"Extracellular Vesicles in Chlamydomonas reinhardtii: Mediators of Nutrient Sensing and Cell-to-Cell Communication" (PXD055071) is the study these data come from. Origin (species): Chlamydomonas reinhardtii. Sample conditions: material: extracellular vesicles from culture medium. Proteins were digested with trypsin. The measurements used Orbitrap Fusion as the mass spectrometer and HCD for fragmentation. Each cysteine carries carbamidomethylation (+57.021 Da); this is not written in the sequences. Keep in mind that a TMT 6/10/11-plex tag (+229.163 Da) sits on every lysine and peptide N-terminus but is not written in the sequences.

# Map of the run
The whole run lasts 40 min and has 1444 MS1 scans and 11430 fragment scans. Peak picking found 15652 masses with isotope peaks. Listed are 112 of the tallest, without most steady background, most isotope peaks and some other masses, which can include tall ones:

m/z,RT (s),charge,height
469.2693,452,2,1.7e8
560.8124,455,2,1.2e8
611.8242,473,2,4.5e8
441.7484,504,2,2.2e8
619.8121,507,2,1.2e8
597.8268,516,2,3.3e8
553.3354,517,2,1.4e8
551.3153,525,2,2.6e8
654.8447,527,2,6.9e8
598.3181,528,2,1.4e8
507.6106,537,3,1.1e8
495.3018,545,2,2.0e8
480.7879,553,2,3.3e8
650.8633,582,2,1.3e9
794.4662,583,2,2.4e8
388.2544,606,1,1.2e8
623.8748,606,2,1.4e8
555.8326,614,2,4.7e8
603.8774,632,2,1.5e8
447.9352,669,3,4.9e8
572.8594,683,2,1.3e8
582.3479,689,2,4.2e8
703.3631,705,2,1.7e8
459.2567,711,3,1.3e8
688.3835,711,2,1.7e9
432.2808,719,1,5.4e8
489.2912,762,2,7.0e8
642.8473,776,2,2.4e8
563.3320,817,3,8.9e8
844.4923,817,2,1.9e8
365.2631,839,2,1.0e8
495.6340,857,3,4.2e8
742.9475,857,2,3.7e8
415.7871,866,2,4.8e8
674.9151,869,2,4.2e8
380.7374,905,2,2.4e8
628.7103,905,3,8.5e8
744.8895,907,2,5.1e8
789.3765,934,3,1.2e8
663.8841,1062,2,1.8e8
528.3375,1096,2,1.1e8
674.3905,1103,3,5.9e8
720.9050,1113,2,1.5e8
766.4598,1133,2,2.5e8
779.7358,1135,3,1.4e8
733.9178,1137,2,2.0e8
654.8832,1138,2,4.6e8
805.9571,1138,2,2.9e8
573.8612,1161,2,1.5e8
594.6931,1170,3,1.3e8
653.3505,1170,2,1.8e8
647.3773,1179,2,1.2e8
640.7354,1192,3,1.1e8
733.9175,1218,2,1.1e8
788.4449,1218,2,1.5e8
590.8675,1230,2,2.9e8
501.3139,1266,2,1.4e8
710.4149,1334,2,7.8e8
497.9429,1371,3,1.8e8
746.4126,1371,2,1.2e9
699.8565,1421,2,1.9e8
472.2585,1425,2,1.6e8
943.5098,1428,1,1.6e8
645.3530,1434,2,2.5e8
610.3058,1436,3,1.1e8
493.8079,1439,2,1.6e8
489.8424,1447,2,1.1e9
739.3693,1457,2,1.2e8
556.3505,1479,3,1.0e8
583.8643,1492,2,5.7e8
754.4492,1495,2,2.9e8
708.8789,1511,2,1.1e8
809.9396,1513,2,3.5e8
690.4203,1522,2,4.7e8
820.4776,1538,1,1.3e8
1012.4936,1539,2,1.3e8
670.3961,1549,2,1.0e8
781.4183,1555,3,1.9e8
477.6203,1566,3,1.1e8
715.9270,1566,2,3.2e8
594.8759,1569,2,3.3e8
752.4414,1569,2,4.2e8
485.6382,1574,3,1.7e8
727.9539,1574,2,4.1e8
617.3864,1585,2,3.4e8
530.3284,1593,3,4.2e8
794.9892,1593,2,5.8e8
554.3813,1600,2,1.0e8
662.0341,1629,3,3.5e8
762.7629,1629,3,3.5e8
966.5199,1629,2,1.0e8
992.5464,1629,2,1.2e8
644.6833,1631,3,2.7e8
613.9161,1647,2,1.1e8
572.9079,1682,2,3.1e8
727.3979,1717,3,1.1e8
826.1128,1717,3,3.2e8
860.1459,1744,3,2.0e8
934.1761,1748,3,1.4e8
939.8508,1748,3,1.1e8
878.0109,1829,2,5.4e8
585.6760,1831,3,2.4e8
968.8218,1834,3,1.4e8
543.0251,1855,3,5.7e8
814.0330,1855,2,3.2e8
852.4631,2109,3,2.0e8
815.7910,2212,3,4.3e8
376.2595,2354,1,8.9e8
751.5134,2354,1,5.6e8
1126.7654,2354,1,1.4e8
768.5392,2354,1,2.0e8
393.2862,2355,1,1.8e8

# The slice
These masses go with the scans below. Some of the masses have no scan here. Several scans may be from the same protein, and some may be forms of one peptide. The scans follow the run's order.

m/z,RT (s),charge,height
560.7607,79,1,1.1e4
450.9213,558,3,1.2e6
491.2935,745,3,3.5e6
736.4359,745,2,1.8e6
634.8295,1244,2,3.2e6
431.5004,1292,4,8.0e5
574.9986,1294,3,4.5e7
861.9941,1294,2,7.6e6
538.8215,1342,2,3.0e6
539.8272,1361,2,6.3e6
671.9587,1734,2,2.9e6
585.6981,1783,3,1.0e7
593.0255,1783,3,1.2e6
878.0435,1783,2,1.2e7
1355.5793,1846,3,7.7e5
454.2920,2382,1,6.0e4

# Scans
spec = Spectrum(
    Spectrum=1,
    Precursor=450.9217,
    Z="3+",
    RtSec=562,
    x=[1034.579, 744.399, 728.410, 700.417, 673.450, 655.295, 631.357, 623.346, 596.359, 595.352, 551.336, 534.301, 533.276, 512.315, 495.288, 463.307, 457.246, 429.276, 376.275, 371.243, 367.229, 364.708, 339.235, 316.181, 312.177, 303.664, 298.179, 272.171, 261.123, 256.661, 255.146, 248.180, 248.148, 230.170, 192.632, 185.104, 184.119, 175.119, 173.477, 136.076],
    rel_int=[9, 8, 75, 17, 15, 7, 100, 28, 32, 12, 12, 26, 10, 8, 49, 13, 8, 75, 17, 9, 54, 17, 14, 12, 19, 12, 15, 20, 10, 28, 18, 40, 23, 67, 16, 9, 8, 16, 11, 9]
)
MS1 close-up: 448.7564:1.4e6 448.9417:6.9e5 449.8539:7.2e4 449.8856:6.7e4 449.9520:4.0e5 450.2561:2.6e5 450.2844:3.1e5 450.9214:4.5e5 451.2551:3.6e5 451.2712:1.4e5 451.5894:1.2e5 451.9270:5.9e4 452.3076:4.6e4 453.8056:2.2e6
Peptide matches: {"HQQPPYVPR": "99%"}
Source protein: Phototropin (PHOT, Q8LPD9)
Peaks accounted for: 175.12 y1+, 272.17 y2+, 371.24 y3+, 534.30 y4+, 631.36 y5+, 316.18 y5++, 728.41 y6+, 364.71 y6++, 367.23 b1+, 184.12 b1++, 495.29 b2+, 248.15 b2++, 623.35 b3+, 312.18 b3++, 255.15 y2-NH3+, 303.66 b3-NH3++, 339.24 a1+, 595.35 a3+, 261.12 int PY, 457.25 int PPYV, 136.08 imm Y, 230.17 intact tag

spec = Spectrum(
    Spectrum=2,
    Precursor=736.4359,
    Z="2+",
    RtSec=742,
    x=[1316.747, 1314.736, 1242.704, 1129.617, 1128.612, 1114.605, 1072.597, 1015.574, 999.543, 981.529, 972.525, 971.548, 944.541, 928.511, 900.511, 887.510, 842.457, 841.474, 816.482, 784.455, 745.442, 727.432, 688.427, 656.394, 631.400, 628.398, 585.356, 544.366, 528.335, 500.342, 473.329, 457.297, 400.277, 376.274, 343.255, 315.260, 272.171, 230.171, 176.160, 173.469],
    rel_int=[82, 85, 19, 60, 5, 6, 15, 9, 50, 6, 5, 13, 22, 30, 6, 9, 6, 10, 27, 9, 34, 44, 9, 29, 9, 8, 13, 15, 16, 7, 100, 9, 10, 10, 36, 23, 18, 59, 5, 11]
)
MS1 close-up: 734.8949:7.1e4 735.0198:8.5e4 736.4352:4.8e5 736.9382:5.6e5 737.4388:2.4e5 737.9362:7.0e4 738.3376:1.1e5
Peptide matches: {"IGGAGAAGGSAPK": "99%"}
Source protein: Phototropin (PHOT, Q8LPD9)
Peaks accounted for: 376.27 y1+, 473.33 y2+, 544.37 y3+, 631.40 y4+, 688.43 y5+, 745.44 y6+, 816.48 y7+, 887.51 y8+, 944.54 y9+, 1015.57 y10+, 1072.60 y11+, 1129.62 y12+, 343.26 b1+, 400.28 b2+, 457.30 b3+, 528.34 b4+, 585.36 b5+, 656.39 b6+, 727.43 b7+, 784.46 b8+, 841.47 b9+, 928.51 b10+, 999.54 b11+, 981.53 b11-H2O+, 315.26 a1+, 500.34 a4+, 628.40 a6+, 900.51 a10+, 971.55 a11+, 230.17 intact tag

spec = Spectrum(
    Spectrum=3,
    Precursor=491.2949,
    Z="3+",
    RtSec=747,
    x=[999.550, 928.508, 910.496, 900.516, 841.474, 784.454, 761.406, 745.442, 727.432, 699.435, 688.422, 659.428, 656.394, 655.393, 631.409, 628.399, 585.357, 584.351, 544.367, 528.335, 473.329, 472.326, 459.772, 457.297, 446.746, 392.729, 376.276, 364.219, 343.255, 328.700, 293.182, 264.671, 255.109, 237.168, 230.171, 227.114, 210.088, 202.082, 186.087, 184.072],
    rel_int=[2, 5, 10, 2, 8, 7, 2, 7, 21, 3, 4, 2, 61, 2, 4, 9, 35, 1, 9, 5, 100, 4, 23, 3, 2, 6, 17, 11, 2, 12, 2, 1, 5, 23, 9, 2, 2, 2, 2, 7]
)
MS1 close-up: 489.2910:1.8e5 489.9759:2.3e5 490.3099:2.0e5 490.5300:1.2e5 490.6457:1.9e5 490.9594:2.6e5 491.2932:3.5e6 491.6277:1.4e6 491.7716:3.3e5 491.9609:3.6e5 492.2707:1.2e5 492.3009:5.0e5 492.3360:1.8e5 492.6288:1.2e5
The same neutral mass as scan 2, in a different charge state and at about the same time. Recurring here: scan 2's b9+, b10+, b11+, y1+, y2+, y3+, y5+ and y6+.
Peptide matches: {"IGGAGAAGGSAPK": "99%"}
Source protein: Phototropin (PHOT, Q8LPD9)
Peaks accounted for: 376.28 y1+, 473.33 y2+, 237.17 y2++, 544.37 y3+, 688.42 y5+, 745.44 y6+, 343.26 b1+, 457.30 b3+, 528.34 b4+, 585.36 b5+, 656.39 b6+, 727.43 b7+, 784.45 b8+, 841.47 b9+, 928.51 b10+, 999.55 b11+, 364.22 y6-H2O++, 910.50 b10-H2O+, 628.40 a6+, 699.44 a7+, 900.52 a10+, 184.07 int GGS-H2O, 186.09 int GGA, 202.08 int GGS, 230.17 intact tag

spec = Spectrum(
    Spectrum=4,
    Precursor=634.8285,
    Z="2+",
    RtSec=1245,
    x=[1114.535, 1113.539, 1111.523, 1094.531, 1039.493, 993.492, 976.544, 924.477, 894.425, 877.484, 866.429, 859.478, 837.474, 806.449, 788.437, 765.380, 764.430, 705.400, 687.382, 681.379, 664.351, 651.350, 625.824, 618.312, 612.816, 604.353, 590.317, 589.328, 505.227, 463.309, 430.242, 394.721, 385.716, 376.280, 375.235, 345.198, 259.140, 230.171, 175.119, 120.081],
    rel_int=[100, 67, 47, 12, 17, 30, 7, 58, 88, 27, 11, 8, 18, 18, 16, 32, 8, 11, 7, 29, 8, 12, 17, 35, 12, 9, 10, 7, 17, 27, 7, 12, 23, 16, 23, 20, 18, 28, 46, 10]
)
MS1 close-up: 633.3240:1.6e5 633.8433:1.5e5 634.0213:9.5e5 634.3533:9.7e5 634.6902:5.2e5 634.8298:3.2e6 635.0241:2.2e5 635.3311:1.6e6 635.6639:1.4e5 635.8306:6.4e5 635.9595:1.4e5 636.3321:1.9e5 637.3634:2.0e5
Peptide matches: {"DCIFEVTR": "99%"}
Source protein: MIR domain-containing protein (CHLRE_16g665450v5, A0A2K3CTW4)
Peaks accounted for: 175.12 y1+, 375.24 y3+, 651.35 y5+, 764.43 y6+, 345.20 b1+, 505.23 b2+, 618.31 b3+, 765.38 b4+, 894.43 b5+, 993.49 b6+, 1094.53 b7+, 259.14 y2-NH3+, 590.32 a3+, 866.43 a5+, 625.82 parent-H2O++, 120.08 imm F, 230.17 intact tag

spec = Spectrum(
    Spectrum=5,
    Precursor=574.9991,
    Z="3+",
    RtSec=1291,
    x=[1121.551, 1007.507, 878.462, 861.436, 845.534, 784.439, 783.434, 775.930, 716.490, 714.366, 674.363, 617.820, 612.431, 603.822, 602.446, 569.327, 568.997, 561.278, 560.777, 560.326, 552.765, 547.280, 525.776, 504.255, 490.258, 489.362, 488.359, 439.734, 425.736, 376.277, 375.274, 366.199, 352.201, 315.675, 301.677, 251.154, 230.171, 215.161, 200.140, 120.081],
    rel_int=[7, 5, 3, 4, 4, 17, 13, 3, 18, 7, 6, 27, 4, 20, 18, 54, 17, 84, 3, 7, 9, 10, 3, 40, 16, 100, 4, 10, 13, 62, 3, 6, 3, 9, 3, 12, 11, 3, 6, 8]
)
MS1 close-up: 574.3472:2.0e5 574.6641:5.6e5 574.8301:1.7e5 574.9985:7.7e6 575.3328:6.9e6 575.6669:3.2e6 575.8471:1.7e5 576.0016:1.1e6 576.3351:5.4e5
Peptide matches: {"RDETFENIIK": "99%"}
Source protein: Phototropin (PHOT, Q8LPD9)
Peaks accounted for: 376.28 y1+, 489.36 y2+, 602.45 y3+, 716.49 y4+, 845.53 y5+, 251.15 b2++, 315.68 b3++, 366.20 b4++, 878.46 b5+, 439.73 b5++, 1007.51 b6+, 504.26 b6++, 1121.55 b7+, 561.28 b7++, 617.82 b8++, 674.36 b9++, 714.37 b4-NH3+, 861.44 b5-NH3+, 552.77 b7-NH3++, 569.00 parent-H2O+++, 569.33 parent-NH3+++, 120.08 imm F, 230.17 intact tag

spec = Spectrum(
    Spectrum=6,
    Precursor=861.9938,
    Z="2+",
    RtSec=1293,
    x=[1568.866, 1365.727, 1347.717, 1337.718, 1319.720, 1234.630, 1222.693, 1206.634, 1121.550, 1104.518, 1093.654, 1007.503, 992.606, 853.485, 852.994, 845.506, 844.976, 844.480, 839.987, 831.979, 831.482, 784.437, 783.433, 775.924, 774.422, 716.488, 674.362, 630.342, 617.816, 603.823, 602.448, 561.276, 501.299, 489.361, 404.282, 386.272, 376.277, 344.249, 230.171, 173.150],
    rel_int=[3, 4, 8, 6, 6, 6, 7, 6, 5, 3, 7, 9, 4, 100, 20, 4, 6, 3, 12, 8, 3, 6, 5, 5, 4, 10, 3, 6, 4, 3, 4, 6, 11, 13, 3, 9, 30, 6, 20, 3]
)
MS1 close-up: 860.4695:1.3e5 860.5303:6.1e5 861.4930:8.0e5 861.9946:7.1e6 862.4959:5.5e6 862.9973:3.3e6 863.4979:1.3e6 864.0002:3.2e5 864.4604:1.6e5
Same neutral mass as scan 5, at another charge and at about the same time. The peaks in common include that scan's b7+, b7++, b8++, b9++, y1+, y2+, y3+ and y4+.
Peptide matches: {"RDETFENIIK": "99%"}
Source protein: Phototropin (PHOT, Q8LPD9)
Peaks accounted for: 376.28 y1+, 489.36 y2+, 602.45 y3+, 716.49 y4+, 992.61 y6+, 1093.65 y7+, 1222.69 y8+, 1337.72 y9+, 386.27 b1+, 501.30 b2+, 630.34 b3+, 1007.50 b6+, 1121.55 b7+, 561.28 b7++, 1234.63 b8+, 617.82 b8++, 1347.72 b9+, 674.36 b9++, 1104.52 b7-NH3+, 1206.63 a8+, 1319.72 a9+, 852.99 parent-H2O++, 853.49 parent-NH3++, 230.17 intact tag

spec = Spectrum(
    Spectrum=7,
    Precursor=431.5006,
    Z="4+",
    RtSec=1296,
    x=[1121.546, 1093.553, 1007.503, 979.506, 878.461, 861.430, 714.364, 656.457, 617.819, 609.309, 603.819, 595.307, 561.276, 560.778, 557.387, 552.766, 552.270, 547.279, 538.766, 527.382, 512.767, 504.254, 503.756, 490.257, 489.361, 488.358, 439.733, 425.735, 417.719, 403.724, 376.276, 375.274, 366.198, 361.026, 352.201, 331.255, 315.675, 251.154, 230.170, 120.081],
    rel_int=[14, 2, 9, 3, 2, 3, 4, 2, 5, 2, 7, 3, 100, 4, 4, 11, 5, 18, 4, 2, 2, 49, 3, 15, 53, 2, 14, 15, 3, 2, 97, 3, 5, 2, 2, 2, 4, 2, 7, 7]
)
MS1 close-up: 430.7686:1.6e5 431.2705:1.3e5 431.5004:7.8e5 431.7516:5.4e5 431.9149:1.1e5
Same neutral mass as scan 6, at another charge and at about the same time. The peaks in common include scan 6's b6+, b7+, b7++, b8++, y1+ and y2+.
Peptide matches: {"RDETFENIIK": "99%"}
Source protein: Phototropin (PHOT, Q8LPD9)
Peaks accounted for: 376.28 y1+, 489.36 y2+, 251.15 b2++, 315.68 b3++, 366.20 b4++, 878.46 b5+, 439.73 b5++, 1007.50 b6+, 504.25 b6++, 1121.55 b7+, 561.28 b7++, 617.82 b8++, 714.36 b4-NH3+, 861.43 b5-NH3+, 552.27 b7-H2O++, 552.77 b7-NH3++, 609.31 b8-NH3++, 979.51 a6+, 1093.55 a7+, 120.08 imm F, 230.17 intact tag

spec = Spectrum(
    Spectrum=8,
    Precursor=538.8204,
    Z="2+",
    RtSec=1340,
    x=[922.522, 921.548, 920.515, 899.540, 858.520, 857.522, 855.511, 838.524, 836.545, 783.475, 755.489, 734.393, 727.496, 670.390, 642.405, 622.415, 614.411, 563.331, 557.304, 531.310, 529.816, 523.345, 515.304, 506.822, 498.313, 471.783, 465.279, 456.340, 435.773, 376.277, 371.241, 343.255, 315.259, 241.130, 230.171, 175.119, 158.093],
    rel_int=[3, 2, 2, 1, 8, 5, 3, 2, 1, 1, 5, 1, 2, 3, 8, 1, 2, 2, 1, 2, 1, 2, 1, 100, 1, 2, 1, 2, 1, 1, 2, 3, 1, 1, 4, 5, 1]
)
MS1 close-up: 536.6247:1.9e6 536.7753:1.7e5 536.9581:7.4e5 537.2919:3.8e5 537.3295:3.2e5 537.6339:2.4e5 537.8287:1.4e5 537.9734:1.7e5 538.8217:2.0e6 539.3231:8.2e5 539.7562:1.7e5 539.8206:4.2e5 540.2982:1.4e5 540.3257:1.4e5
Peptide matches: {"LLGELM[Oxidation]R": "90%"}
Source protein: MIR domain-containing protein (CHLRE_16g665450v5, A0A2K3CTW4)
Peaks accounted for: 175.12 y1+, 734.39 y6+, 343.26 b1+, 456.34 b2+, 642.41 b4+, 755.49 b5+, 158.09 y1-NH3+, 371.24 y3-CH4SO+, 557.30 y5-CH4SO+, 670.39 y6-CH4SO+, 838.52 b6-CH4SO+, 315.26 a1+, 614.41 a4+, 727.50 a5+, 506.82 parent-CH4SO++, 529.82 parent-H2O++, 230.17 intact tag

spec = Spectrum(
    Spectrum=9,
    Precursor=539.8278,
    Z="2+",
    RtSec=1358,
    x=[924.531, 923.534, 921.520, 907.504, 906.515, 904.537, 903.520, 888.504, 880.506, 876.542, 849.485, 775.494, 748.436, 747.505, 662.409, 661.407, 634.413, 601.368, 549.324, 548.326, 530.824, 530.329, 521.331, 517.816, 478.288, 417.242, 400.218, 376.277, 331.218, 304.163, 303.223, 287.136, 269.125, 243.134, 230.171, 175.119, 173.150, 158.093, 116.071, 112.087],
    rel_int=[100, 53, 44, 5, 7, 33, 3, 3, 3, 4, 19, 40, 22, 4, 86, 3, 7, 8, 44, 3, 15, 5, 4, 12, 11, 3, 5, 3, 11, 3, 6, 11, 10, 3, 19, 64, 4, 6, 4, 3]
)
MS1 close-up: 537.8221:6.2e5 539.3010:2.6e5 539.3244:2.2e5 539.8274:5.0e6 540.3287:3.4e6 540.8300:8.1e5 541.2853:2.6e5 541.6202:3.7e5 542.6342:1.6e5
Peptide matches: {"TFALIER": "99%"}
Source protein: MIR domain-containing protein (CHLRE_16g665450v5, A0A2K3CTW4)
Peaks accounted for: 175.12 y1+, 304.16 y2+, 417.24 y3+, 530.33 y4+, 601.37 y5+, 748.44 y6+, 331.22 b1+, 478.29 b2+, 549.32 b3+, 662.41 b4+, 775.49 b5+, 904.54 b6+, 158.09 y1-NH3+, 287.14 y2-NH3+, 400.22 y3-NH3+, 303.22 a1+, 521.33 a3+, 634.41 a4+, 876.54 a6+, 530.82 parent-H2O++, 243.13 int IE, 112.09 imm R-NH3, 230.17 intact tag

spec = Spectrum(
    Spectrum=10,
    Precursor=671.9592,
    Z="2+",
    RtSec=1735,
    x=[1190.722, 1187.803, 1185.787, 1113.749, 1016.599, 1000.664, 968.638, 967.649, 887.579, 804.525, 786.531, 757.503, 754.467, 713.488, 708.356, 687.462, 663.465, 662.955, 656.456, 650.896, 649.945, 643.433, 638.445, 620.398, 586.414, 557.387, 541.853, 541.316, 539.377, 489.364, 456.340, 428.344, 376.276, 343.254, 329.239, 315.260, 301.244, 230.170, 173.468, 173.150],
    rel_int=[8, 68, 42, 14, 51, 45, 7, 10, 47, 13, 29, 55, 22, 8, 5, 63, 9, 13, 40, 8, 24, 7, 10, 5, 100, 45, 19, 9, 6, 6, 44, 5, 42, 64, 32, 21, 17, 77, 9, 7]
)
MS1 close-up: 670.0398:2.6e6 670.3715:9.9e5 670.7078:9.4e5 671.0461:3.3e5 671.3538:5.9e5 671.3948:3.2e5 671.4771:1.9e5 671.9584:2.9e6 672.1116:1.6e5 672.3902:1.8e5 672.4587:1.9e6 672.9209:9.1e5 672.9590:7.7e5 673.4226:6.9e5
Peptide matches: {"LLTVTPIK": "99%"}
Source protein: Phototropin (PHOT, Q8LPD9)
Peaks accounted for: 376.28 y1+, 489.36 y2+, 586.41 y3+, 687.46 y4+, 786.53 y5+, 887.58 y6+, 1000.66 y7+, 343.25 b1+, 456.34 b2+, 557.39 b3+, 656.46 b4+, 757.50 b5+, 967.65 b7+, 539.38 b3-H2O+, 638.45 b4-H2O+, 315.26 a1+, 428.34 a2+, 662.96 parent-H2O++, 230.17 intact tag

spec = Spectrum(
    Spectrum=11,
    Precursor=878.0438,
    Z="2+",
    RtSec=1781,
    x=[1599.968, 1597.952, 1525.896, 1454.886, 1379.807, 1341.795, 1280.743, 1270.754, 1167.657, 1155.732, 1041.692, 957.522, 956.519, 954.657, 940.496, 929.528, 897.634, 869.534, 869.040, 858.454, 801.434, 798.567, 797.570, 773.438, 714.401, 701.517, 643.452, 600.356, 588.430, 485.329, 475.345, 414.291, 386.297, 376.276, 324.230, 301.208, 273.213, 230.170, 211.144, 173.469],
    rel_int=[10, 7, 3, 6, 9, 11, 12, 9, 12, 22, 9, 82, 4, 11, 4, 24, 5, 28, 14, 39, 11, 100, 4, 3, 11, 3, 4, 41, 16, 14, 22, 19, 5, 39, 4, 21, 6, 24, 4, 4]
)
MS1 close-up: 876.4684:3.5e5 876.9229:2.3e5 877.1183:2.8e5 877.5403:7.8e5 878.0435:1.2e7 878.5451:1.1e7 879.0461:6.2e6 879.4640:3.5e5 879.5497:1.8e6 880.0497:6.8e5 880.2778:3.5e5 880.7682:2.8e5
Peptide matches: {"ALADNSGVPLLVK": "99%"}
Source protein: Phototropin (PHOT, Q8LPD9)
Peaks accounted for: 376.28 y1+, 475.35 y2+, 588.43 y3+, 701.52 y4+, 798.57 y5+, 897.63 y6+, 954.66 y7+, 1041.69 y8+, 1155.73 y9+, 1270.75 y10+, 1341.80 y11+, 1454.89 y12+, 301.21 b1+, 414.29 b2+, 485.33 b3+, 600.36 b4+, 714.40 b5+, 801.43 b6+, 858.45 b7+, 957.52 b8+, 1167.66 b10+, 1280.74 b11+, 1379.81 b12+, 940.50 b8-NH3+, 273.21 a1+, 386.30 a2+, 773.44 a6+, 929.53 a8+, 869.04 parent-H2O++, 869.53 parent-NH3++, 211.14 int PL, 324.23 int PLL, 230.17 intact tag

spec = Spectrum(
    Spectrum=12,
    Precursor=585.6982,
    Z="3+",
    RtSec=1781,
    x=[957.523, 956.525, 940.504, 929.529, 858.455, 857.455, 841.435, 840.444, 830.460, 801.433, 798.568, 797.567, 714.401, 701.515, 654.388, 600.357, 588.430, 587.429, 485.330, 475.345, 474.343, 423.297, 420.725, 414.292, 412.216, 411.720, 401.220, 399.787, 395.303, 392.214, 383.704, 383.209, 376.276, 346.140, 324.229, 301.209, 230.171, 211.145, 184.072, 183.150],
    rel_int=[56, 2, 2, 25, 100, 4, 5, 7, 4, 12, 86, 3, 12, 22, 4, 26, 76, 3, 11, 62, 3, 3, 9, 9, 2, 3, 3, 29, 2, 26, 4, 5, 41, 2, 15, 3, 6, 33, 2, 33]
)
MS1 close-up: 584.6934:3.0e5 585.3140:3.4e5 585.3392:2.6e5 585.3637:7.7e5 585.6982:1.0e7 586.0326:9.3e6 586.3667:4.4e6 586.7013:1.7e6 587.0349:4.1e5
Same neutral mass as scan 11, in a different charge state and at about the same time. The peaks in common include that scan's b6+, b7+, b8+, y1+, y2+, y3+, y4+ and y5+.
Peptide matches: {"ALADNSGVPLLVK": "99%"}
Source protein: Phototropin (PHOT, Q8LPD9)
Peaks accounted for: 376.28 y1+, 475.35 y2+, 588.43 y3+, 701.52 y4+, 798.57 y5+, 399.79 y5++, 301.21 b1+, 414.29 b2+, 485.33 b3+, 600.36 b4+, 714.40 b5+, 801.43 b6+, 858.46 b7+, 957.52 b8+, 840.44 b7-H2O+, 841.44 b7-NH3+, 940.50 b8-NH3+, 830.46 a7+, 929.53 a8+, 183.15 int PL-CO, 211.15 int PL, 324.23 int PLL, 423.30 int VPLL, 230.17 intact tag

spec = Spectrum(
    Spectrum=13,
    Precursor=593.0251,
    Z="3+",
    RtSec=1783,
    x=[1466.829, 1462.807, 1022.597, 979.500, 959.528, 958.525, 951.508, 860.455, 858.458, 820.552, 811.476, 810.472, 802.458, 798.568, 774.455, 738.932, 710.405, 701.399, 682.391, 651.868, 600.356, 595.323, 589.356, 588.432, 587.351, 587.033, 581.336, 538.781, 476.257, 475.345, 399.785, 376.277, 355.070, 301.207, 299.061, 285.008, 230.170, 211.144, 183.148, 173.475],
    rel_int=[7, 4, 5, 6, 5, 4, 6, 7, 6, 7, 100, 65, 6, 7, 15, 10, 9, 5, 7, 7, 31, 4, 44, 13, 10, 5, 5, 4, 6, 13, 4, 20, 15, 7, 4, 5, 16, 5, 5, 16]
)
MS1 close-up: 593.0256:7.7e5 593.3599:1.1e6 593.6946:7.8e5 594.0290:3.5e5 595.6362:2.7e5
Peptide matches: none found

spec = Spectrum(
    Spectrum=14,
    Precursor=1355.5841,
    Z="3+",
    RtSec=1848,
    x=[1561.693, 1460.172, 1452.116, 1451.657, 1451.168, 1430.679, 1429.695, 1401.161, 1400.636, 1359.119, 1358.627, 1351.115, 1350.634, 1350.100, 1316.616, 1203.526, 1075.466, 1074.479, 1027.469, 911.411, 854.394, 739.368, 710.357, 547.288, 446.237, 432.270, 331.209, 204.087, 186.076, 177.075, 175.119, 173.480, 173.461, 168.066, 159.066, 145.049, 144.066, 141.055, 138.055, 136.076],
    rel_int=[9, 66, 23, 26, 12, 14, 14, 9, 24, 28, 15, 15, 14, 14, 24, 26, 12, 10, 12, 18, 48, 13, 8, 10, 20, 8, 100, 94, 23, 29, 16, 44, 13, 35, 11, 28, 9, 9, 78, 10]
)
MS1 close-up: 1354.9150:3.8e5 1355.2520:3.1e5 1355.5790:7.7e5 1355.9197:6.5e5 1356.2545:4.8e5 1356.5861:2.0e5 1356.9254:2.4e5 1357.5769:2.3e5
Peptide matches: unidentified

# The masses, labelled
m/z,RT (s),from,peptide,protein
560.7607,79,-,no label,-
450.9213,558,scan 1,HQQPPYVPR,PHOT
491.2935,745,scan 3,IGGAGAAGGSAPK,PHOT
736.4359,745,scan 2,IGGAGAAGGSAPK,PHOT
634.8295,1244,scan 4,DCIFEVTR,MIR domain-containing protein (A0A2K3CTW4)
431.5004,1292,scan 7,RDETFENIIK,PHOT
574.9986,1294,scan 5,RDETFENIIK,PHOT
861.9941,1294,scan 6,RDETFENIIK,PHOT
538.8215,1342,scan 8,LLGELM[Oxidation]R,MIR domain-containing protein (A0A2K3CTW4)
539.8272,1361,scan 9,TFALIER,MIR domain-containing protein (A0A2K3CTW4)
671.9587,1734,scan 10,LLTVTPIK,PHOT
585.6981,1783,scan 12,ALADNSGVPLLVK,PHOT
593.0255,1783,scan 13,no label,-
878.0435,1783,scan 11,ALADNSGVPLLVK,PHOT
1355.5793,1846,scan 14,no label,-
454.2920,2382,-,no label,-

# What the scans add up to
- Scans 1, 2, 3, 5, 6, 7, 10, 11 and 12: 5 peptides of Phototropin (PHOT, Q8LPD9). These scans cover residues 100-107, 131-143, 564-576, 657-666 and 722-730 of its 749 residues.
- Scans 4, 8 and 9: 3 peptides of MIR domain-containing protein (CHLRE_16g665450v5, A0A2K3CTW4). These scans cover residues 68-75, 1314-1320 and 1328-1334 of its 3210 residues.